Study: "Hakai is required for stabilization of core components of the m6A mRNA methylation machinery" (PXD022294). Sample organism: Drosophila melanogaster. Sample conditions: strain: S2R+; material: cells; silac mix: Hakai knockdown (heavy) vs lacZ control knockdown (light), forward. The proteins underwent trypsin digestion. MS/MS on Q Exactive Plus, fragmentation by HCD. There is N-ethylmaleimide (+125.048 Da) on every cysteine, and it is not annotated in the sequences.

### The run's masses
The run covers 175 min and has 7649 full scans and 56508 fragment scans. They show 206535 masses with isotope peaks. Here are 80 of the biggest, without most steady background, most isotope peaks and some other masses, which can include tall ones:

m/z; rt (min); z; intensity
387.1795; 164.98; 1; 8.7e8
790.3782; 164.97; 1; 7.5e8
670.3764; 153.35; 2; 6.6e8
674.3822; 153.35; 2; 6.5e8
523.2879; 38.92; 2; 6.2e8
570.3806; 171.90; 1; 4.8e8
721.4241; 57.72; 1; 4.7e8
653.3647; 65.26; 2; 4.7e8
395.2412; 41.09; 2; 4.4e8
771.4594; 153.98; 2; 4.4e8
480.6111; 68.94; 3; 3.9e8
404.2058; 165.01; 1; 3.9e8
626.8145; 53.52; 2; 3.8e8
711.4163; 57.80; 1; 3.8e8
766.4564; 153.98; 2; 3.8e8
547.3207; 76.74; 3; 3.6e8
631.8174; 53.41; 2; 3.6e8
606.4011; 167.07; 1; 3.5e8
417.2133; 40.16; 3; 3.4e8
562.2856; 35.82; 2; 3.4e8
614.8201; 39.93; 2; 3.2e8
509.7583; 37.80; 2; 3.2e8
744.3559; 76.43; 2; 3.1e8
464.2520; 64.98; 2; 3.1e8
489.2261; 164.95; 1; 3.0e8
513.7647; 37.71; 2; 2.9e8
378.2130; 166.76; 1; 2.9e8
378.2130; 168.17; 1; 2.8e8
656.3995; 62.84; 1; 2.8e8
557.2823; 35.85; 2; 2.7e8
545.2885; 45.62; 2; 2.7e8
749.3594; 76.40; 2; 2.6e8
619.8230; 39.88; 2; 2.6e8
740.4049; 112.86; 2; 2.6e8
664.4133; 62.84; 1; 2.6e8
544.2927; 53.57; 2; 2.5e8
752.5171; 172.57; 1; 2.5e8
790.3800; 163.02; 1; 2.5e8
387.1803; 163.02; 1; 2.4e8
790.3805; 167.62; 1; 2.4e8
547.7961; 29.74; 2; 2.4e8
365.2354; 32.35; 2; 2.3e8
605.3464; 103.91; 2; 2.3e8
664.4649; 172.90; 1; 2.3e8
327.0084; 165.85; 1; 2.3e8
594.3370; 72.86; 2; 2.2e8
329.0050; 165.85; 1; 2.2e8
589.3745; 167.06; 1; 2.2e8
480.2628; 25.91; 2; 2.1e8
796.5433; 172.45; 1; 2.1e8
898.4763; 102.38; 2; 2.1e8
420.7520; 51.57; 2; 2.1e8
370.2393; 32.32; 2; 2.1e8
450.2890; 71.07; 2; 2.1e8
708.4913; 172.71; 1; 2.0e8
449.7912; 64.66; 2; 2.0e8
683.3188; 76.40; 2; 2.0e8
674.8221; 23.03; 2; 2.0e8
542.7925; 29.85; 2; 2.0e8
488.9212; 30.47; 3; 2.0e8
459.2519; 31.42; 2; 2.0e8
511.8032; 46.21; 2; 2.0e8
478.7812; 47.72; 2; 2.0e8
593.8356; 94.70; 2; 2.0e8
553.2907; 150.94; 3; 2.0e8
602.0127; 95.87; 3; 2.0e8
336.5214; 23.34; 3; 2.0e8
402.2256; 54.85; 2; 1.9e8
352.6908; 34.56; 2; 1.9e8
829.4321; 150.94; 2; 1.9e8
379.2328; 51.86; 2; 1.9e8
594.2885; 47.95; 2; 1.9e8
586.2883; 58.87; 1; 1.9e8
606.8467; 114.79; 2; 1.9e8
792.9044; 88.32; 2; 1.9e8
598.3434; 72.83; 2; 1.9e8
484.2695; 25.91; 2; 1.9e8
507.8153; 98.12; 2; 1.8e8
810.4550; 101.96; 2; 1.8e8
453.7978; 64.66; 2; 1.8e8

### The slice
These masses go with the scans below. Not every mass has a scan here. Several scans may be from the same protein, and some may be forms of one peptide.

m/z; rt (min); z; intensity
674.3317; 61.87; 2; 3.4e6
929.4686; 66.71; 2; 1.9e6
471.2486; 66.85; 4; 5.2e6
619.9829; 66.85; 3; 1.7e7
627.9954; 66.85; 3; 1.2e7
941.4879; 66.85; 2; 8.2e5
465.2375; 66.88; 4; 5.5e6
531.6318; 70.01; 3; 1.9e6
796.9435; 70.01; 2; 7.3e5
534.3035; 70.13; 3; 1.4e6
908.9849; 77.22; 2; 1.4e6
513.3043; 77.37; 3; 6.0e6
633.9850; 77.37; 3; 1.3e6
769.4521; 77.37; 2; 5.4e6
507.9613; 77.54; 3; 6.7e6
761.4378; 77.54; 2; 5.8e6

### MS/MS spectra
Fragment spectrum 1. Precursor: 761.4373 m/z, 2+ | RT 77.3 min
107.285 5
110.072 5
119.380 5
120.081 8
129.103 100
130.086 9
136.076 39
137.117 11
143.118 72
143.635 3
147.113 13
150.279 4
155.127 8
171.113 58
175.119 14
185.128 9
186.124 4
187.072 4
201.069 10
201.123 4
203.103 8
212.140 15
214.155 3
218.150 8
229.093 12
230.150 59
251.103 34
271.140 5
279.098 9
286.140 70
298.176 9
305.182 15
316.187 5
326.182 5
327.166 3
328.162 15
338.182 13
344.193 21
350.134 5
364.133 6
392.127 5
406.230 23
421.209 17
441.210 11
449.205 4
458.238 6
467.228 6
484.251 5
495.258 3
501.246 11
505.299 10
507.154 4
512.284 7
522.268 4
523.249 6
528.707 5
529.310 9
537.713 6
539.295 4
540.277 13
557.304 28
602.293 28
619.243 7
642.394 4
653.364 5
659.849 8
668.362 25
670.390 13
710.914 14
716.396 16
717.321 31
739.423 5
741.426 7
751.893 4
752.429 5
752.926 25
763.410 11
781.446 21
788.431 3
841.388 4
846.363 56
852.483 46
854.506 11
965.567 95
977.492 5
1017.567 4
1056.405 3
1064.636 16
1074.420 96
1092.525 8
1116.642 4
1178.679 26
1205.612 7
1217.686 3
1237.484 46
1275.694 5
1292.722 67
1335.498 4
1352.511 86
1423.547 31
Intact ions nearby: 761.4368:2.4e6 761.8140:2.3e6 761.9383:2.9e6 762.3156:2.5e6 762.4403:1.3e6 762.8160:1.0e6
Identified fragments: 129.103: y1-H2O, 130.086: y1-NH3, 136.076: immonium Y, 147.113: y1, 201.123: y2-NH3, 212.140: b2-H2O, 218.150: y2, 230.150: b2, 305.182: y3, 326.182: b3-H2O, 327.166: b3-NH3, 328.162: int. NNV, 344.193: b3, 406.230: y4, 441.210: b4-NH3, 458.238: b4, 505.299: y5, 529.310: a5, 539.295: b5-H2O, 540.277: b5-NH3, 557.304: b5, 642.394: a6, 653.364: b6-NH3, 668.362: y6, 670.390: b6, 710.914: y13²⁺, 741.426: b7, 752.429: parent-H2O²⁺, 752.926: parent-NH3²⁺, 781.446: y7, 852.483: y8, 854.506: b8, 965.567: y9, 1017.567: b9, 1064.636: y10, 1116.642: b10, 1178.679: y11, 1217.686: b11, 1275.694: y12-NH3, 1292.722: y12
Candidate: TKNNVLALYVTSAK, probability 0.99
Source protein: SD08104p (CG9302, Q960C0)
Probably mixed in: VADYCEDTYYR, 2+, precursor 761.81. Ions: 171.113: b2, 175.119: y1, 286.140: b3, 338.182: y2, 449.205: b4, 501.246: y3, 602.293: y4, 717.321: y5, 846.363: y6, 1074.420: y7, 1237.484: y8, 1352.511: y9, 1423.547: y10

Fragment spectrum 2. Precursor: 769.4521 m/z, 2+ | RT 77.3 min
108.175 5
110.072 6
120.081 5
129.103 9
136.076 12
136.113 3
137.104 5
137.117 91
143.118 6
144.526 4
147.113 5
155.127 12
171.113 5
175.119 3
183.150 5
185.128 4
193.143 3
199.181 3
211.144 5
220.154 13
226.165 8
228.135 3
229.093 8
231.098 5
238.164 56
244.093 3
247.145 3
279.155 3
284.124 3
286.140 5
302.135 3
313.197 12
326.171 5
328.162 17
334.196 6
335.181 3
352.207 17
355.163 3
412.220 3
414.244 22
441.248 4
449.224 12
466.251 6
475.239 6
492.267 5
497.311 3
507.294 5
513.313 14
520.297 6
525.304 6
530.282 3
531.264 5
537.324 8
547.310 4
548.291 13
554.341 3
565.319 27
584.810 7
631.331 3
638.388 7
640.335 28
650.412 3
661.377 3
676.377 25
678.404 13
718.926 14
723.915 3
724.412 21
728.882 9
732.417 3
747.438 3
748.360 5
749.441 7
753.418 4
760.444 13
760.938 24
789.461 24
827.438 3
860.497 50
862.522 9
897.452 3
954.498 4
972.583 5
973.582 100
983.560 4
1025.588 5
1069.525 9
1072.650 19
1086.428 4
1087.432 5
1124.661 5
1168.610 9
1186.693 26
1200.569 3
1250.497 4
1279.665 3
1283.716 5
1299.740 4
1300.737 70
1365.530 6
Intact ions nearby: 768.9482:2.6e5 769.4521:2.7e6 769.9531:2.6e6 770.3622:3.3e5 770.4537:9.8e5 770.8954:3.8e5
Identified fragments: 136.076: immonium Y, 137.117: y1-H2O, 155.127: y1, 185.128: int. LA, 220.154: b2-H2O, 226.165: y2, 229.093: int. NN, 238.164: b2, 313.197: y3, 328.162: int. NNV, 334.196: b3-H2O, 335.181: b3-NH3, 352.207: b3, 414.244: y4, 441.248: int. NNVL, 449.224: b4-NH3, 466.251: b4, 513.313: y5, 537.324: a5, 547.310: b5-H2O, 548.291: b5-NH3, 565.319: b5, 650.412: a6, 661.377: b6-NH3, 676.377: y6, 678.404: b6, 718.926: y13²⁺, 732.417: b7-NH3, 749.441: b7, 760.444: parent-H2O²⁺, 760.938: parent-NH3²⁺, 789.461: y7, 860.497: y8, 862.522: b8, 973.582: y9, 1025.588: b9, 1072.650: y10, 1124.661: b10, 1186.693: y11, 1283.716: y12-NH3, 1300.737: y12
Candidate: TK[Label:13C(6)15N(2)]NNVLALYVTSAK[Label:13C(6)15N(2)], probability 0.99
Source protein: SD08104p (CG9302, Q960C0)

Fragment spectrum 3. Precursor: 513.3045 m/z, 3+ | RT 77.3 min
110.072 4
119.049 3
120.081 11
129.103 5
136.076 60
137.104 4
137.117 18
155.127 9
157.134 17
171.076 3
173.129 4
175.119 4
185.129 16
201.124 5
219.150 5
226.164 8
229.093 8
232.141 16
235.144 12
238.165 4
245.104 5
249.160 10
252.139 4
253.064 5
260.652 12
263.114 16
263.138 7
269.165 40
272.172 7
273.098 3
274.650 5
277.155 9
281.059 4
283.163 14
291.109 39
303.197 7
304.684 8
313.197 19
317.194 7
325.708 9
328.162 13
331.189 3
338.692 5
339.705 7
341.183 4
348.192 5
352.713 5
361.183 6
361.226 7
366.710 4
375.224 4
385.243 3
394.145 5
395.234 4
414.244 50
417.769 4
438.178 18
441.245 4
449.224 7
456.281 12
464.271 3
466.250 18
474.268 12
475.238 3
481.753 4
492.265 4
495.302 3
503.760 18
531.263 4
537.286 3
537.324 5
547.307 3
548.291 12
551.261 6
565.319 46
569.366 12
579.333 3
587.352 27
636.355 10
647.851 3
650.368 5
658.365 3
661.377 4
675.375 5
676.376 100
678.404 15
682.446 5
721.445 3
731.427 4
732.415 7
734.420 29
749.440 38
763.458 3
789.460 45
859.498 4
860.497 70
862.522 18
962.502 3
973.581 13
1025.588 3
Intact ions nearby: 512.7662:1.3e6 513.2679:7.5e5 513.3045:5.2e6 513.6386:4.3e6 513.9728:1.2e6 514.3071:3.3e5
Same neutral mass as scan 2, at another charge and at about the same time. Shared peaks include that scan's y1, y2, y3, y4, y6, y7, y8 and y9.
Identified fragments: 136.076: immonium Y, 137.117: y1-H2O, 155.127: y1, 157.134: int. LA-CO, 173.129: int. VT-CO, 185.129: int. LA, 201.124: int. VT, 226.164: y2, 229.093: int. NN, 235.144: int. YV-CO, 238.165: b2, 249.160: int. LY-CO, 263.138: int. YV, 274.650: b5-NH3²⁺, 277.155: int. LY, 283.163: b5²⁺, 313.197: y3, 328.162: int. NNV, 331.189: b6-NH3²⁺, 338.692: y6²⁺, 339.705: b6²⁺, 348.192: int. ALY, 366.710: b7-NH3²⁺, 375.224: b7²⁺, 395.234: y7²⁺, 414.244: y4, 441.245: int. NNVL, 449.224: b4-NH3, 464.271: int. K[Label:13C(6)15N(2)]NNV, 466.250: b4, 495.302: y5-H2O, 537.324: a5, 547.307: b5-H2O, 548.291: b5-NH3, 565.319: b5, 658.365: y6-H2O, 661.377: b6-NH3, 676.376: y6, 678.404: b6, 721.445: a7, 731.427: b7-H2O, 732.415: b7-NH3, 749.440: b7, 789.460: y7, 860.497: y8, 862.522: b8, 973.581: y9, 1025.588: b9
Candidate: TK[Label:13C(6)15N(2)]NNVLALYVTSAK[Label:13C(6)15N(2)], probability 0.99
Source protein: SD08104p (CG9302, Q960C0)

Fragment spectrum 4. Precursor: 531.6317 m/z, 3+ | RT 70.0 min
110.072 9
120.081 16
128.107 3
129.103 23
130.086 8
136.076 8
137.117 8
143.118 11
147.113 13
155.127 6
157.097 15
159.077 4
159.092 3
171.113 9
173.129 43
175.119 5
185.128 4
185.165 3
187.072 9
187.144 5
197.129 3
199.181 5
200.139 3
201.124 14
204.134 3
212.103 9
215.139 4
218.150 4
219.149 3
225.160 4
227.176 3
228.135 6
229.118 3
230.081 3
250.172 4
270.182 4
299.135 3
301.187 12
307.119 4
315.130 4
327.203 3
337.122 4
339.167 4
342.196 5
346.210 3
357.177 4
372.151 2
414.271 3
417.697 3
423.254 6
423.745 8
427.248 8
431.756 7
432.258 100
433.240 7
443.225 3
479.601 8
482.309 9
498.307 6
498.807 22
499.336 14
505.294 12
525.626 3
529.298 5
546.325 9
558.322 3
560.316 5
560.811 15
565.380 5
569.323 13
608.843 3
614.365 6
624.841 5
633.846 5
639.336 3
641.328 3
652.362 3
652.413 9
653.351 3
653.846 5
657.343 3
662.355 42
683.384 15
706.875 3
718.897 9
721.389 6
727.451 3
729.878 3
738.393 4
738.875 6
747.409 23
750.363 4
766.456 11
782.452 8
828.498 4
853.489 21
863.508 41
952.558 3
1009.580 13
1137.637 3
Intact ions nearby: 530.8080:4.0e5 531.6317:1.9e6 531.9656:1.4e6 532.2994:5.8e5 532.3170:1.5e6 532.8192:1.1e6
Identified fragments: 110.072: immonium H, 129.103: a2, 130.086: y1-NH3, 147.113: y1, 157.097: b2, 200.139: y2-H2O, 201.124: y2-NH3, 218.150: y2, 228.135: int. GLG, 270.182: b3, 315.130: int. GEQ, 327.203: b4, 342.196: y7²⁺, 346.210: y4, 357.177: int. GLGE, 372.151: int. GEQG, 427.248: y9²⁺, 433.240: y5, 479.601: y15³⁺, 505.294: y11²⁺, 525.626: parent-H2O³⁺, 529.298: y6-NH3, 546.325: y6, 560.316: y12-H2O²⁺, 560.811: y12-NH3²⁺, 569.323: y12²⁺, 624.841: y13-H2O²⁺, 633.846: y13²⁺, 641.328: b7, 653.351: y14-H2O²⁺, 653.846: y14-NH3²⁺, 662.355: y14²⁺, 683.384: y7, 718.897: y15²⁺, 747.409: y16²⁺, 782.452: y8, 853.489: y9, 952.558: y10, 1009.580: y11, 1137.637: y12
Candidate: VGLGEQGVAVHLSGAAK, probability 0.99
Source protein: Polypeptide N-acetylgalactosaminyltransferase 1 (Pgant1, Q6WV20)

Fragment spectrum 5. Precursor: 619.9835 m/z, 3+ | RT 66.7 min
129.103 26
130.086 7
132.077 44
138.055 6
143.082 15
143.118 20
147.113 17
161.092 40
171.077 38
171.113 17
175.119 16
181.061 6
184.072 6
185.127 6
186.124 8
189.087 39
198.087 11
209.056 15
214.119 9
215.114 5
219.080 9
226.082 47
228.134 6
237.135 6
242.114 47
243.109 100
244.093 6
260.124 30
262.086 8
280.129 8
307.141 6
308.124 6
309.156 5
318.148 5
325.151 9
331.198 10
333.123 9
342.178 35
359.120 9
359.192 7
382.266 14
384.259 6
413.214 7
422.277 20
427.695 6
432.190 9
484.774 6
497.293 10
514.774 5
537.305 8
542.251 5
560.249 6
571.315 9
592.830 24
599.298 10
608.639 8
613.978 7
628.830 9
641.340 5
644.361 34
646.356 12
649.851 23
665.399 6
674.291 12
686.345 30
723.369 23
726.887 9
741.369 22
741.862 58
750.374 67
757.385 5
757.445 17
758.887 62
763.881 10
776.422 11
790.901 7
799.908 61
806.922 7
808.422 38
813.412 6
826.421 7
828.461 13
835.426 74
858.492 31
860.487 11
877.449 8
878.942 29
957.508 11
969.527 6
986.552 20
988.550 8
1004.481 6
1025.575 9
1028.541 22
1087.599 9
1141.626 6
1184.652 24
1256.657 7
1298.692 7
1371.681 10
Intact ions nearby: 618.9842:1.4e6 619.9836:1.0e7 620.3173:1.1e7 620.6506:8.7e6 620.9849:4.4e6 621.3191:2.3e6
Identified fragments: 129.103: y1-H2O, 130.086: y1-NH3, 143.118: int. AV-CO, 147.113: y1, 161.092: a2, 171.077: b2-H2O, 171.113: int. AV, 185.127: int. IA, 189.087: b2, 228.134: int. VQ, 242.114: b3-H2O, 244.093: int. QD, 260.124: b3, 331.198: a4, 359.120: int. QDD, 359.192: b4, 422.277: y3, 514.774: y8²⁺, 537.305: y4, 571.315: y9²⁺, 613.978: parent-H2O³⁺, 628.830: y10²⁺, 665.399: y5, 686.345: y11²⁺, 741.369: y12-H2O²⁺, 741.862: y12-NH3²⁺, 750.374: y12²⁺, 790.901: y13-H2O²⁺, 799.908: y13²⁺, 826.421: y14-H2O²⁺, 828.461: y6, 835.426: y14²⁺, 878.942: y15²⁺, 957.508: y7, 1028.541: y8, 1141.626: y9, 1256.657: y10, 1371.681: y11
Candidate: TSAVQDDIAEYKDFKK, probability 0.99
Source protein: SD08104p (CG9302, Q960C0)

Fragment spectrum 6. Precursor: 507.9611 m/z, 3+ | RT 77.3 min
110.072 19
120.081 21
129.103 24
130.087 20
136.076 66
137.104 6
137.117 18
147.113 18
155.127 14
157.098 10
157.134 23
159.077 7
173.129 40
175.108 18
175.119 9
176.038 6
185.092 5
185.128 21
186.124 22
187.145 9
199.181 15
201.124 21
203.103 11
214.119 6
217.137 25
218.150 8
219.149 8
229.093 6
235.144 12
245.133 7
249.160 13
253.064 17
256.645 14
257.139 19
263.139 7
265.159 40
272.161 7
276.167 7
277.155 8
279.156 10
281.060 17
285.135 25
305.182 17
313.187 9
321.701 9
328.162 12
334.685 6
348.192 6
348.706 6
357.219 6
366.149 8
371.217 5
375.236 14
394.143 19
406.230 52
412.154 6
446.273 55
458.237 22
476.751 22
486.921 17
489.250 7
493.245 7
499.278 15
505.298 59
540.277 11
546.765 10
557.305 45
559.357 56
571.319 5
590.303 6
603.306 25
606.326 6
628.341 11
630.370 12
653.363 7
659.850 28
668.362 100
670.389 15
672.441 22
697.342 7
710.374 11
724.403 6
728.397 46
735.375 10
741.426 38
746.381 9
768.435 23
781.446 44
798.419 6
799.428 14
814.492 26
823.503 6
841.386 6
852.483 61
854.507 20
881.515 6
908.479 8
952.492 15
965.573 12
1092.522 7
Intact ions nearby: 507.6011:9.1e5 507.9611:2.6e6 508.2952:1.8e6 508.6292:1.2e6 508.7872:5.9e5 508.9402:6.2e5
Same neutral mass as scan 1, at another charge and at about the same time. Recurring here: that scan's y2, y3, y4, y5, y6, y7, y8 and y9.
Identified fragments: 129.103: y1-H2O, 130.087: y1-NH3, 136.076: immonium Y, 147.113: y1, 201.124: y2-NH3, 218.150: y2, 279.156: b5²⁺, 305.182: y3, 328.162: int. NNV, 334.685: y6²⁺, 348.192: int. ALY, 371.217: b7²⁺, 406.230: y4, 458.237: b4, 505.298: y5, 540.277: b5-NH3, 557.305: b5, 653.363: b6-NH3, 668.362: y6, 670.389: b6, 724.403: b7-NH3, 741.426: b7, 781.446: y7, 852.483: y8, 854.507: b8, 965.573: y9
Candidate: TKNNVLALYVTSAK, probability 0.99
Source protein: SD08104p (CG9302, Q960C0)

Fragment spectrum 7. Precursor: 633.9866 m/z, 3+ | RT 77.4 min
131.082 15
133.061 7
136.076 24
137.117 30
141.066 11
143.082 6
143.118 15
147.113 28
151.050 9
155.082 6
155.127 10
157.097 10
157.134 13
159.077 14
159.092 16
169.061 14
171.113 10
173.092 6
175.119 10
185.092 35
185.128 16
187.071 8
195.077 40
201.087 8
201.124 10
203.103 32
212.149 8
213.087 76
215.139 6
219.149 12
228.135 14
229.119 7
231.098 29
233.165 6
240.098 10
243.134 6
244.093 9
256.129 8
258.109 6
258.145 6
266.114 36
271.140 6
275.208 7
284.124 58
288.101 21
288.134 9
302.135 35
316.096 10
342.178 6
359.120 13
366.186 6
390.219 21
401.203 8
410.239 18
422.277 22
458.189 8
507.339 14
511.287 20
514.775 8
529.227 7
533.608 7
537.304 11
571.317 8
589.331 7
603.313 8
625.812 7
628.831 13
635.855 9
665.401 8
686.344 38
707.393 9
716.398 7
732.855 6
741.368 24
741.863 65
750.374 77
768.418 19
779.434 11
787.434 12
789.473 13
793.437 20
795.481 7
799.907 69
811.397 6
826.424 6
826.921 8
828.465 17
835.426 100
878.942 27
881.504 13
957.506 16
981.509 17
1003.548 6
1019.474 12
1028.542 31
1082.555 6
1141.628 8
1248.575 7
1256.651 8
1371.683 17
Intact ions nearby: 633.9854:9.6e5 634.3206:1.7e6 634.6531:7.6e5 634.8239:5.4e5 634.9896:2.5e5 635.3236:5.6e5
Compared with scan 5, the neutral mass is about 42.01 Da heavier. The peaks in common include that scan's y10, y10²⁺, y11, y11²⁺, y12²⁺, y13²⁺, y14²⁺ and y15²⁺. Moved by the same mass: that scan's b2 to 231.098, b3 to 302.135, b4 to 401.203.
Identified fragments: 131.082: int. SA-CO, 136.076: immonium Y, 141.066: int. SA-H2O, 143.118: int. AV-CO, 147.113: y1, 157.134: int. IA-CO, 159.077: int. SA, 171.113: int. AV, 173.092: int. AE-CO, 185.128: int. IA, 201.087: int. AE, 201.124: int. DI-CO, 203.103: a2, 213.087: b2-H2O, 228.135: int. VQ, 229.119: int. DI, 231.098: b2, 244.093: int. QD, 258.145: int. SAV, 275.208: y2, 284.124: b3-H2O, 302.135: b3, 359.120: int. QDD, 401.203: b4, 422.277: y3, 458.189: int. VQDD, 514.775: y8²⁺, 533.608: y13³⁺, 537.304: y4, 571.317: y9²⁺, 628.831: y10²⁺, 665.401: y5, 686.344: y11²⁺, 741.368: y12-H2O²⁺, 741.863: y12-NH3²⁺, 750.374: y12²⁺, 799.907: y13²⁺, 826.424: y14-H2O²⁺, 826.921: y14-NH3²⁺, 828.465: y6, 835.426: y14²⁺, 878.942: y15²⁺, 957.506: y7, 1028.542: y8, 1141.628: y9, 1256.651: y10, 1371.683: y11
Candidate: [Acetyl]-TSAVQDDIAEYKDFKK, probability 0.85; else other, probability 0.15
Source protein: SD08104p (CG9302, Q960C0)

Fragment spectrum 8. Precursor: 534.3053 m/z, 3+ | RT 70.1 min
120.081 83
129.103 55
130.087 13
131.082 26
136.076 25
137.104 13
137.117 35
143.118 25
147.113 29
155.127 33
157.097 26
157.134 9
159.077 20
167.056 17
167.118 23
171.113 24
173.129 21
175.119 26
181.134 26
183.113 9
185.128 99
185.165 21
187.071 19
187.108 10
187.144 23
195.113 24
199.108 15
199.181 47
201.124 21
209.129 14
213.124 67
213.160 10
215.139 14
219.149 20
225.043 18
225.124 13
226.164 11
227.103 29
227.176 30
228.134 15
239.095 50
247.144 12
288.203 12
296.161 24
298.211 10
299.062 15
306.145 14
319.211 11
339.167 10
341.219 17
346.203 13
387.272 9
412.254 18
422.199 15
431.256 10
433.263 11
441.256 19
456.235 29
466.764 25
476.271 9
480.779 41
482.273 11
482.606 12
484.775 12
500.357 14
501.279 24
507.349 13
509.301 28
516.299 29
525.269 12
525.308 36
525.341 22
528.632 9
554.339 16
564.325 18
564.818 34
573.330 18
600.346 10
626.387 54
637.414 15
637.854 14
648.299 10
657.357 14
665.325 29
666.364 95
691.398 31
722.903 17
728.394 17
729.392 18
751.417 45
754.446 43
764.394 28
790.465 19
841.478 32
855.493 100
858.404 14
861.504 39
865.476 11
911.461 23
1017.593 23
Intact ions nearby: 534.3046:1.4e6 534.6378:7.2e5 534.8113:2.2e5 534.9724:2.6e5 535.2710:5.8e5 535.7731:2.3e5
Against scan 4, the neutral mass is about 8.02 Da heavier. Shared peaks include scan 4's b2. Moved by the same mass, divided by the ion's charge: scan 4's y2 to 226.164, y5 to 441.256, y6 to 554.339, y7 to 691.398, y7²⁺ to 346.203.
Identified fragments: 129.103: a2, 137.117: y1-H2O, 155.127: y1, 157.097: b2, 226.164: y2, 228.134: int. GLG, 346.203: y7²⁺, 431.256: y9²⁺, 441.256: y5, 482.273: y15³⁺, 482.606: y15³⁺ M+1, 501.279: y16³⁺, 509.301: y11²⁺, 554.339: y6, 564.325: y12-H2O²⁺, 564.818: y12-NH3²⁺, 573.330: y12²⁺, 637.854: y13²⁺, 657.357: y14-H2O²⁺, 666.364: y14²⁺, 691.398: y7, 722.903: y15²⁺, 751.417: y16²⁺, 790.465: y8, 861.504: y9, 1017.593: y11
Candidate: VGLGEQGVAVHLSGAAK[Label:13C(6)15N(2)], probability 0.99
Source protein: Polypeptide N-acetylgalactosaminyltransferase 1 (Pgant1, Q6WV20)

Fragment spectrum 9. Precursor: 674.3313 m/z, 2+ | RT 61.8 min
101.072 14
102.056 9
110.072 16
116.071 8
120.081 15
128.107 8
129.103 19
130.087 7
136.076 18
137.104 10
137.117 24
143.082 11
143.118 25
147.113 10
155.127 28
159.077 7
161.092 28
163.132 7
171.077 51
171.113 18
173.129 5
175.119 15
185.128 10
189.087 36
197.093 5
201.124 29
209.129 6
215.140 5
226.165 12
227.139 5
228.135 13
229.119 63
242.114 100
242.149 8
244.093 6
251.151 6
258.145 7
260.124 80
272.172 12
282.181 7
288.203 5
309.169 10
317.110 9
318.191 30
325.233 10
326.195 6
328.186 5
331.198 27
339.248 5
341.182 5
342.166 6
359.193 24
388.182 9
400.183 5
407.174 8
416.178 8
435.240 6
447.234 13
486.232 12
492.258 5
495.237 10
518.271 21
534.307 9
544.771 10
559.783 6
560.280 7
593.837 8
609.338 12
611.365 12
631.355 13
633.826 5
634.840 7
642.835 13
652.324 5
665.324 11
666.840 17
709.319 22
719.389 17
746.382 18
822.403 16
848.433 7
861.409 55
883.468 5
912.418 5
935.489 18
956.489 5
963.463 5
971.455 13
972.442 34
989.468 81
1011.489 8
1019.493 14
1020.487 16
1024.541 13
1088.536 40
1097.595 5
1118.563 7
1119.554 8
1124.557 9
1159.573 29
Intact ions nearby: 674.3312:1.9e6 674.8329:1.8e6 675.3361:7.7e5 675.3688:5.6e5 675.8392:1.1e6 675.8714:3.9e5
Relative to scan 5, the neutral mass is about 510.28 Da lighter. Shared peaks include that scan's b2, b3 and b4. Shifted by that mass: that scan's y7 to 447.234 (y3 here), y8 to 518.271 (y4 here), y9 to 631.355 (y5 here), y10 to 746.382 (y6 here), y11 to 861.409 (y7 here).
Identified fragments: 101.072: immonium Q, 102.056: immonium E, 136.076: immonium Y, 137.117: y1-H2O, 143.118: int. AV-CO, 155.127: y1, 159.077: int. SA, 161.092: a2, 171.077: b2-H2O, 171.113: int. AV, 185.128: int. IA, 189.087: b2, 201.124: int. DI-CO, 228.135: int. VQ, 229.119: int. DI, 242.114: b3-H2O, 244.093: int. QD, 258.145: int. SAV, 260.124: b3, 318.191: y2, 331.198: a4, 341.182: b4-H2O, 359.193: b4, 447.234: y3, 486.232: y8-H2O²⁺, 495.237: y8²⁺, 518.271: y4, 544.771: y9²⁺, 631.355: y5, 665.324: parent-H2O²⁺, 746.382: y6, 861.409: y7, 971.455: y8-H2O, 972.442: y8-NH3, 989.468: y8, 1088.536: y9, 1159.573: y10
Candidate: TSAVQDDIAEYK[Label:13C(6)15N(2)], probability 0.99
Source protein: SD08104p (CG9302, Q960C0)

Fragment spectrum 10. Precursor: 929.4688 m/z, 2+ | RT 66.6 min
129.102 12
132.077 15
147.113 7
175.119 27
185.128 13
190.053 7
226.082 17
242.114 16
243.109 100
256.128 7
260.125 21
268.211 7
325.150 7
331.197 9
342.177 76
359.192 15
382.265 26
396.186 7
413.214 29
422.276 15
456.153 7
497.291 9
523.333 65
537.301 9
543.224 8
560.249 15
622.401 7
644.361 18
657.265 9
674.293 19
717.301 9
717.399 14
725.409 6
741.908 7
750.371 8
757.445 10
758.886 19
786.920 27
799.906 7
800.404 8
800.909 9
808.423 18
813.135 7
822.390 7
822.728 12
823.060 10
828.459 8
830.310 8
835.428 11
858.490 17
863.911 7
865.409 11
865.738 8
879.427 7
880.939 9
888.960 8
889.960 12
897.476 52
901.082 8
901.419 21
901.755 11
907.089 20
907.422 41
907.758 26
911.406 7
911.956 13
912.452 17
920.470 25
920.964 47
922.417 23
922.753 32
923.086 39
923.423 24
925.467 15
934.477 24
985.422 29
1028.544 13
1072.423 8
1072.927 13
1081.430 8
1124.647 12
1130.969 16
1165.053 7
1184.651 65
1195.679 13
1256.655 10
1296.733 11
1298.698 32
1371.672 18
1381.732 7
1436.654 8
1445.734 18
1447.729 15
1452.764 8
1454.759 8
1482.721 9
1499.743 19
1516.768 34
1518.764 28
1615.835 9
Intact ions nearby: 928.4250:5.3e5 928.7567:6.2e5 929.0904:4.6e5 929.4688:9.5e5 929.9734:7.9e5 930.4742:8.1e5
Same neutral mass as scan 5, at another charge and at about the same time. Shared peaks include that scan's y4, y6, y8, y10, y11, y12²⁺, y13²⁺ and y14²⁺.
Identified fragments: 129.102: y1-H2O, 147.113: y1, 242.114: b3-H2O, 260.125: b3, 331.197: a4, 359.192: b4, 422.276: y3, 537.301: y4, 717.301: b7, 750.371: y12²⁺, 799.906: y13²⁺, 800.404: y13²⁺ M+1, 800.909: y13²⁺ M+2, 828.459: y6, 835.428: y14²⁺, 901.419: b9, 920.470: parent-H2O²⁺, 920.964: parent-NH3²⁺, 1028.544: y8, 1256.655: y10, 1371.672: y11, 1436.654: b13, 1482.721: y12-NH3, 1499.743: y12
Candidate: TSAVQDDIAEYKDFKK, probability 0.99
Source protein: SD08104p (CG9302, Q960C0)

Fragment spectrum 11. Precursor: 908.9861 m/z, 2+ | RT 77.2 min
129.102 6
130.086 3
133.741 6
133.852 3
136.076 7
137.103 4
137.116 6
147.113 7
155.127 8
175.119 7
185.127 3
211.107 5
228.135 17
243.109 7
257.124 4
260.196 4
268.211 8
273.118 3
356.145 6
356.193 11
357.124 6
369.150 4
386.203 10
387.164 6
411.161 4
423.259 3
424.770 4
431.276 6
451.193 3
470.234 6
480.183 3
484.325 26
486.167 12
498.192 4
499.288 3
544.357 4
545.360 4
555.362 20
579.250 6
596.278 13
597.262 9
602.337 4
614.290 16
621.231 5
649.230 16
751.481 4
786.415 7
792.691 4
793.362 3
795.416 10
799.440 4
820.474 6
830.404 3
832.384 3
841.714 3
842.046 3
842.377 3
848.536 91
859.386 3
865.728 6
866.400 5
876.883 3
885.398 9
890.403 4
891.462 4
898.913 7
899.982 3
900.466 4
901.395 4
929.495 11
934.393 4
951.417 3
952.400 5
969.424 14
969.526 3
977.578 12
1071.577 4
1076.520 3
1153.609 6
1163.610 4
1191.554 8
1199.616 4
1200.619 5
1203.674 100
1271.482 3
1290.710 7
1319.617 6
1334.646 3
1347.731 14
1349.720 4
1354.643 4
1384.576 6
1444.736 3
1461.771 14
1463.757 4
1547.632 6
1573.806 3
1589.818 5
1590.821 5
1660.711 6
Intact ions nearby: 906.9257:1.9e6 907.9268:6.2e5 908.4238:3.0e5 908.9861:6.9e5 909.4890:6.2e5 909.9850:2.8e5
Identified fragments: 175.119: y1, 211.107: b2-NH3, 228.135: b2, 243.109: int. QN, 257.124: int. QQ, 356.145: int. PEE, 356.193: b3, 387.164: int. QNGS, 424.770: y8²⁺, 470.234: b4, 484.325: y4, 555.362: y5, 596.278: b6-H2O, 597.262: b6-NH3, 602.337: y11²⁺, 614.290: b6, 751.481: y7, 786.415: y15-H2O²⁺, 795.416: y15²⁺, 848.536: y8, 899.982: parent-H2O²⁺, 900.466: parent-NH3²⁺, 951.417: b9-H2O, 952.400: b9-NH3, 969.424: b9, 977.578: y9, 1203.674: y11, 1290.710: y12, 1347.731: y13, 1444.736: y14-NH3, 1461.771: y14, 1589.818: y15, 1590.821: y15 M+1
Candidate: VQQNGSPEEPPVAPLVR, probability 0.99
Source protein: Polypeptide N-acetylgalactosaminyltransferase 1 (Pgant1, Q6WV20)

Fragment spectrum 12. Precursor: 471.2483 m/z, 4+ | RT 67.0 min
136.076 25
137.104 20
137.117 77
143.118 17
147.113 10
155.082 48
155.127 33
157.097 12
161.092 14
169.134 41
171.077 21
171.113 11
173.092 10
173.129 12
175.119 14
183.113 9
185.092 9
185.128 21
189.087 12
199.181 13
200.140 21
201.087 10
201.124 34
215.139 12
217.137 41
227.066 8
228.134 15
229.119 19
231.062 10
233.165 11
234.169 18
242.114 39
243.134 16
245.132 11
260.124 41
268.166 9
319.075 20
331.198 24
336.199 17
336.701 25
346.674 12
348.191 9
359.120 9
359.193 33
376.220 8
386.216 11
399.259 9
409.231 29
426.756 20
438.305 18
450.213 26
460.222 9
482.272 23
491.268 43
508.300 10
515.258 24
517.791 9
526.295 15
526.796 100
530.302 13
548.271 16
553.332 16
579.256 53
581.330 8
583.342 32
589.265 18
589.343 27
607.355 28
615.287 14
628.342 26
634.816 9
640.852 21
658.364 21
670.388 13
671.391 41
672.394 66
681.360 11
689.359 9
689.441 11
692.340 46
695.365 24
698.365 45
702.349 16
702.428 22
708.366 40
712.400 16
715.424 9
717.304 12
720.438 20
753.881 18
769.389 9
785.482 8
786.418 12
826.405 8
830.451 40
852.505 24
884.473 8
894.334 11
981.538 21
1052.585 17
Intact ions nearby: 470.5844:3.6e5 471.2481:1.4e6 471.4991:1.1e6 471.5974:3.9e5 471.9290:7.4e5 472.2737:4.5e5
Against scan 5, this peptide measures about 24.04 Da heavier. Shared peaks include scan 5's b2, b3 and b4. Moved by the same mass, divided by the ion's charge: scan 5's y5 to 689.441, y6 to 852.505, y8 to 1052.585, y8²⁺ to 526.796, y9²⁺ to 583.342.
Identified fragments: 136.076: immonium Y, 137.117: y1-H2O, 155.127: y1, 161.092: a2, 171.077: b2-H2O, 189.087: b2, 242.114: b3-H2O, 260.124: b3, 268.166: y4-H2O²⁺, 331.198: a4, 359.120: int. QDD, 359.193: b4, 426.756: y6²⁺, 438.305: y3, 482.272: y7-H2O²⁺, 517.791: y8-H2O²⁺, 526.796: y8²⁺, 553.332: y4, 583.342: y9²⁺, 640.852: y10²⁺, 689.359: y11-H2O²⁺, 689.441: y5, 698.365: y11²⁺, 717.304: b7, 753.881: y12-NH3²⁺, 852.505: y6, 1052.585: y8
Candidate: TSAVQDDIAEYK[Label:13C(6)15N(2)]DFK[Label:13C(6)15N(2)]K[Label:13C(6)15N(2)], probability 0.99
Source protein: SD08104p (CG9302, Q960C0)

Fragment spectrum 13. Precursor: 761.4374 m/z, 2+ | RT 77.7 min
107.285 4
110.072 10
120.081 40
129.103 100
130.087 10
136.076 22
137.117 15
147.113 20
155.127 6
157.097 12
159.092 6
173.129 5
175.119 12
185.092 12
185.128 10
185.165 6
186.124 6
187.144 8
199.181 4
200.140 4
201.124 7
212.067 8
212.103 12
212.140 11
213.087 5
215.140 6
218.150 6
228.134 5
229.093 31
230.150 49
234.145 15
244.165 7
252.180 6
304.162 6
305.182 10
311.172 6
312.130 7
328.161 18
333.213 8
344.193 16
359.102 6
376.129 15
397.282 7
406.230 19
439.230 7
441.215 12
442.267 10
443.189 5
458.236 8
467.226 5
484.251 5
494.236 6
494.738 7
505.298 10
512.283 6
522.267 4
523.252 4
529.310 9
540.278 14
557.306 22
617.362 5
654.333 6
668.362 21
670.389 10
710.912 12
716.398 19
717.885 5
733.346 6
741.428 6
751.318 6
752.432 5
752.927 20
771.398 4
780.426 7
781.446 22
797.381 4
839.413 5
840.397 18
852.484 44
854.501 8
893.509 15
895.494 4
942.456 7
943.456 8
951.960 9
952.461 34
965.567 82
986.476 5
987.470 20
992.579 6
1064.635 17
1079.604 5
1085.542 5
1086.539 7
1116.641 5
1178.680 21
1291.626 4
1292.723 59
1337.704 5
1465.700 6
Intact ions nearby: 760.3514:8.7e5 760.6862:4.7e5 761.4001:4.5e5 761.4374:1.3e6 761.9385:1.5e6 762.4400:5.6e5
The same precursor as scan 1 and at about the same time. Recurring here: that scan's y6, y7, y8, y9, y10, y11, y12 and y13²⁺.
Identified fragments: 129.103: y1-H2O, 130.087: y1-NH3, 136.076: immonium Y, 147.113: y1, 185.128: int. LA, 200.140: y2-H2O, 201.124: y2-NH3, 212.140: b2-H2O, 218.150: y2, 229.093: int. NN, 230.150: b2, 305.182: y3, 328.161: int. NNV, 344.193: b3, 397.282: int. VLAL, 406.230: y4, 458.236: b4, 505.298: y5, 529.310: a5, 540.278: b5-NH3, 557.306: b5, 668.362: y6, 670.389: b6, 710.912: y13²⁺, 741.428: b7, 752.432: parent-H2O²⁺, 752.927: parent-NH3²⁺, 781.446: y7, 852.484: y8, 965.567: y9, 1064.635: y10, 1116.641: b10, 1178.680: y11, 1292.723: y12
Candidate: TKNNVLALYVTSAK, probability 0.99
Source protein: SD08104p (CG9302, Q960C0)

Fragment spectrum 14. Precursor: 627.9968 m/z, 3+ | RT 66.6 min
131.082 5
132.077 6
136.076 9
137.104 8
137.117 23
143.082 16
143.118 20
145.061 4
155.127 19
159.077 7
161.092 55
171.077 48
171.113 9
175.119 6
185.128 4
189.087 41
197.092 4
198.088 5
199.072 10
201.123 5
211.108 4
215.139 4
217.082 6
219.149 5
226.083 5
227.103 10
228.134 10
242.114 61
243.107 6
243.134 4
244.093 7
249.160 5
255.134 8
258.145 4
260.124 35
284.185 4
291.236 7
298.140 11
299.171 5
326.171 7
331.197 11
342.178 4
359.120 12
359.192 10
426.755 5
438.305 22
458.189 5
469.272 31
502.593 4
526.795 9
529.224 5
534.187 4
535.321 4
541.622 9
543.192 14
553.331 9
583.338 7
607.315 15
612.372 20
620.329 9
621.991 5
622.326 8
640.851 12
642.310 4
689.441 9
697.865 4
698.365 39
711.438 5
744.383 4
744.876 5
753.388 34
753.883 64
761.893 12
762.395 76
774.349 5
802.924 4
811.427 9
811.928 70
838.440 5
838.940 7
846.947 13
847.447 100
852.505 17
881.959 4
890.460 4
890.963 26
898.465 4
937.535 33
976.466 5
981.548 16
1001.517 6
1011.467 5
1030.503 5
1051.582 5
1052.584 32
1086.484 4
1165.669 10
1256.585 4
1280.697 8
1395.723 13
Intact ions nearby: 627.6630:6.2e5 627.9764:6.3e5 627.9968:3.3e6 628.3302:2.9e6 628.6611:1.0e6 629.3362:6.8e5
Same neutral mass as scan 12, at another charge and at about the same time. Shared peaks include that scan's y5, y6, y6²⁺, y8, y8²⁺, y9²⁺, y10²⁺ and y11²⁺.
Identified fragments: 131.082: int. SA-CO, 136.076: immonium Y, 137.117: y1-H2O, 143.118: int. AV-CO, 155.127: y1, 159.077: int. SA, 161.092: a2, 171.077: b2-H2O, 171.113: int. AV, 185.128: int. IA, 189.087: b2, 228.134: int. VQ, 242.114: b3-H2O, 244.093: int. QD, 258.145: int. SAV, 260.124: b3, 284.185: int. FK[Label:13C(6)15N(2)], 291.236: y2, 299.171: int. AVQ, 331.197: a4, 359.120: int. QDD, 359.192: b4, 426.755: y6²⁺, 438.305: y3, 458.189: int. VQDD, 526.795: y8²⁺, 535.321: y4-H2O, 541.622: y13³⁺, 553.331: y4, 583.338: y9²⁺, 621.991: parent-H2O³⁺, 622.326: parent-H2O³⁺ M+1, 640.851: y10²⁺, 689.441: y5, 698.365: y11²⁺, 753.388: y12-H2O²⁺, 753.883: y12-NH3²⁺, 762.395: y12²⁺, 802.924: y13-H2O²⁺, 811.928: y13²⁺, 838.440: y14-H2O²⁺, 838.940: y14-NH3²⁺, 847.447: y14²⁺, 852.505: y6, 881.959: y15-H2O²⁺, 890.963: y15²⁺, 981.548: y7, 1052.584: y8, 1165.669: y9, 1280.697: y10, 1395.723: y11
Candidate: TSAVQDDIAEYK[Label:13C(6)15N(2)]DFK[Label:13C(6)15N(2)]K[Label:13C(6)15N(2)], probability 0.99
Source protein: SD08104p (CG9302, Q960C0)

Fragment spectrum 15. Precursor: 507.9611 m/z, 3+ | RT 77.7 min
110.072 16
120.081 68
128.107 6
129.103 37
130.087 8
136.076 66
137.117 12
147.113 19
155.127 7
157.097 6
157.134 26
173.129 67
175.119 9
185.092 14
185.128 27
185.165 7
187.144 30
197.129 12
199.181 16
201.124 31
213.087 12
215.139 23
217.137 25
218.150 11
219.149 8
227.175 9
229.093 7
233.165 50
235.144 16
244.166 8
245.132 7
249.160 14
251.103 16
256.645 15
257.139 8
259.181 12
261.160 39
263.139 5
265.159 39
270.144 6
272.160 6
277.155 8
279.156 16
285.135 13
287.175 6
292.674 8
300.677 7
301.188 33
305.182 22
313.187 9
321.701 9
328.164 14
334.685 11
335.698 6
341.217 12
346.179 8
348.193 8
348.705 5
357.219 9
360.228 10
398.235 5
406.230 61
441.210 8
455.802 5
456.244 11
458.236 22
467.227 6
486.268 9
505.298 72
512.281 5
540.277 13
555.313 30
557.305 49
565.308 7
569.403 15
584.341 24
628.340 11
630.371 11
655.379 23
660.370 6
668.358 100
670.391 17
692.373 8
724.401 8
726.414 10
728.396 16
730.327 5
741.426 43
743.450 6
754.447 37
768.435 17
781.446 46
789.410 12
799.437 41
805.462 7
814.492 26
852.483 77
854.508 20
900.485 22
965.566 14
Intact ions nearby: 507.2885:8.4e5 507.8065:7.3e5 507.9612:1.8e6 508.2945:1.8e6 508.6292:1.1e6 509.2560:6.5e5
The same precursor as scan 6 and at about the same time. Shared peaks include scan 6's y3, y4, y5, y6, y6²⁺, y7, y8 and y9.
Identified fragments: 129.103: y1-H2O, 130.087: y1-NH3, 136.076: immonium Y, 147.113: y1, 201.124: y2-NH3, 218.150: y2, 279.156: b5²⁺, 287.175: y3-H2O, 305.182: y3, 328.164: int. NNV, 334.685: y6²⁺, 335.698: b6²⁺, 348.193: int. ALY, 406.230: y4, 441.210: b4-NH3, 458.236: b4, 505.298: y5, 540.277: b5-NH3, 557.305: b5, 668.358: y6, 670.391: b6, 724.401: b7-NH3, 741.426: b7, 781.446: y7, 852.483: y8, 854.508: b8, 965.566: y9
Candidate: TKNNVLALYVTSAK, probability 0.99
Source protein: SD08104p (CG9302, Q960C0)
Probably mixed in: FLVAPSVPGK, 2+, precursor 507.80. Ions: 261.160: b2, 301.188: y3, 360.228: b3, 584.341: y6, 655.379: y7, 754.447: y8

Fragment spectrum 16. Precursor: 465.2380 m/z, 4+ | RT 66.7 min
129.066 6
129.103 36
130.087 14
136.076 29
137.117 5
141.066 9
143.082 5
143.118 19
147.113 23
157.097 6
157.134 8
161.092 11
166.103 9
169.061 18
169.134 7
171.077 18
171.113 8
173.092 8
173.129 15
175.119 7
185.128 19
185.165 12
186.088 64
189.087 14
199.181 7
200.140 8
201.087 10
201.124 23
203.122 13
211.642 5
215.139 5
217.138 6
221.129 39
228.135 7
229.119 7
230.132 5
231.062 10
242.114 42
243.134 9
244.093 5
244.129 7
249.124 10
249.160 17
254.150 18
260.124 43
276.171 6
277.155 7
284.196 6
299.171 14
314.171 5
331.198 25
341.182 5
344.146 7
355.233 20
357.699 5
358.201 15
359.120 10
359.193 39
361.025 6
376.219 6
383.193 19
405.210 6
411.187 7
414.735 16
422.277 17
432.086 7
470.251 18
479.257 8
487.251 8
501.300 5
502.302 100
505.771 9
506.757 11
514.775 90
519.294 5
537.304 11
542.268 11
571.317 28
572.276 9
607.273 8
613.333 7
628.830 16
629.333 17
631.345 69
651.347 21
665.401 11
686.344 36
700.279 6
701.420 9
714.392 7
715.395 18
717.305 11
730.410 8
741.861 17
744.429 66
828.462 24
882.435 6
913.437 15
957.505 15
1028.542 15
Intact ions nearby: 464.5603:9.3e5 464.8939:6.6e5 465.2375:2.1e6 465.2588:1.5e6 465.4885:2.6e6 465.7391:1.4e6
The same neutral mass as scan 10, at another charge and at about the same time. Recurring here: scan 10's b3, b4, b7, y1, y3, y4, y6 and y8.
Identified fragments: 129.103: y1-H2O, 130.087: y1-NH3, 136.076: immonium Y, 147.113: y1, 161.092: a2, 171.077: b2-H2O, 189.087: b2, 211.642: y3²⁺, 242.114: b3-H2O, 260.124: b3, 299.171: int. AVQ, 314.171: int. IAE, 331.198: a4, 341.182: b4-H2O, 344.146: int. DDI, 359.120: int. QDD, 359.193: b4, 414.735: y6²⁺, 422.277: y3, 470.251: y7-H2O²⁺, 479.257: y7²⁺, 487.251: b5, 505.771: y8-H2O²⁺, 514.775: y8²⁺, 519.294: y4-H2O, 537.304: y4, 571.317: y9²⁺, 628.830: y10²⁺, 629.333: y10²⁺ M+1, 665.401: y5, 686.344: y11²⁺, 700.279: b7-NH3, 717.305: b7, 741.861: y12-NH3²⁺, 828.462: y6, 957.505: y7, 1028.542: y8
Candidate: TSAVQDDIAEYKDFKK, probability 0.99
Source protein: SD08104p (CG9302, Q960C0)

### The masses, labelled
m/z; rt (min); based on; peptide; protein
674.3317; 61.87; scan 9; TSAVQDDIAEYK[Label:13C(6)15N(2)]; SD08104p (Q960C0)
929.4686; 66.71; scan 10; TSAVQDDIAEYKDFKK; SD08104p (Q960C0)
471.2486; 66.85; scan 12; TSAVQDDIAEYK[Label:13C(6)15N(2)]DFK[Label:13C(6)15N(2)]K[Label:13C(6)15N(2)]; SD08104p (Q960C0)
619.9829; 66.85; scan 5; TSAVQDDIAEYKDFKK; SD08104p (Q960C0)
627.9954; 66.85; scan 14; TSAVQDDIAEYK[Label:13C(6)15N(2)]DFK[Label:13C(6)15N(2)]K[Label:13C(6)15N(2)]; SD08104p (Q960C0)
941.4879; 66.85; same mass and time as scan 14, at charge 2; TSAVQDDIAEYK[Label:13C(6)15N(2)]DFK[Label:13C(6)15N(2)]K[Label:13C(6)15N(2)]; SD08104p (Q960C0)
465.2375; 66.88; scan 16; TSAVQDDIAEYKDFKK; SD08104p (Q960C0)
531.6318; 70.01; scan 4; VGLGEQGVAVHLSGAAK; Pgant1
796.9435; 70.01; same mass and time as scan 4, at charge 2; VGLGEQGVAVHLSGAAK; Pgant1
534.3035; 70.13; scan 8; VGLGEQGVAVHLSGAAK[Label:13C(6)15N(2)]; Pgant1
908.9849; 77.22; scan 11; VQQNGSPEEPPVAPLVR; Pgant1
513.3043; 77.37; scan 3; TK[Label:13C(6)15N(2)]NNVLALYVTSAK[Label:13C(6)15N(2)]; SD08104p (Q960C0)
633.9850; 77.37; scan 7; [Acetyl]-TSAVQDDIAEYKDFKK; SD08104p (Q960C0)
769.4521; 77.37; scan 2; TK[Label:13C(6)15N(2)]NNVLALYVTSAK[Label:13C(6)15N(2)]; SD08104p (Q960C0)
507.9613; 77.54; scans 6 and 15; TKNNVLALYVTSAK; SD08104p (Q960C0)
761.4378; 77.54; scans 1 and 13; TKNNVLALYVTSAK; SD08104p (Q960C0)

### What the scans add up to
- Scans 1, 2, 3, 5, 6, 7, 9, 10, 12, 13, 14, 15 and 16: 3 peptides of SD08104p (CG9302, Q960C0). These scans cover residues 22-37 and 41-54 of its 510 residues.
- Scans 4, 8 and 11: 2 peptides of Polypeptide N-acetylgalactosaminyltransferase 1 (Pgant1, Q6WV20). These scans cover residues 28-44 and 88-104 of its 601 residues.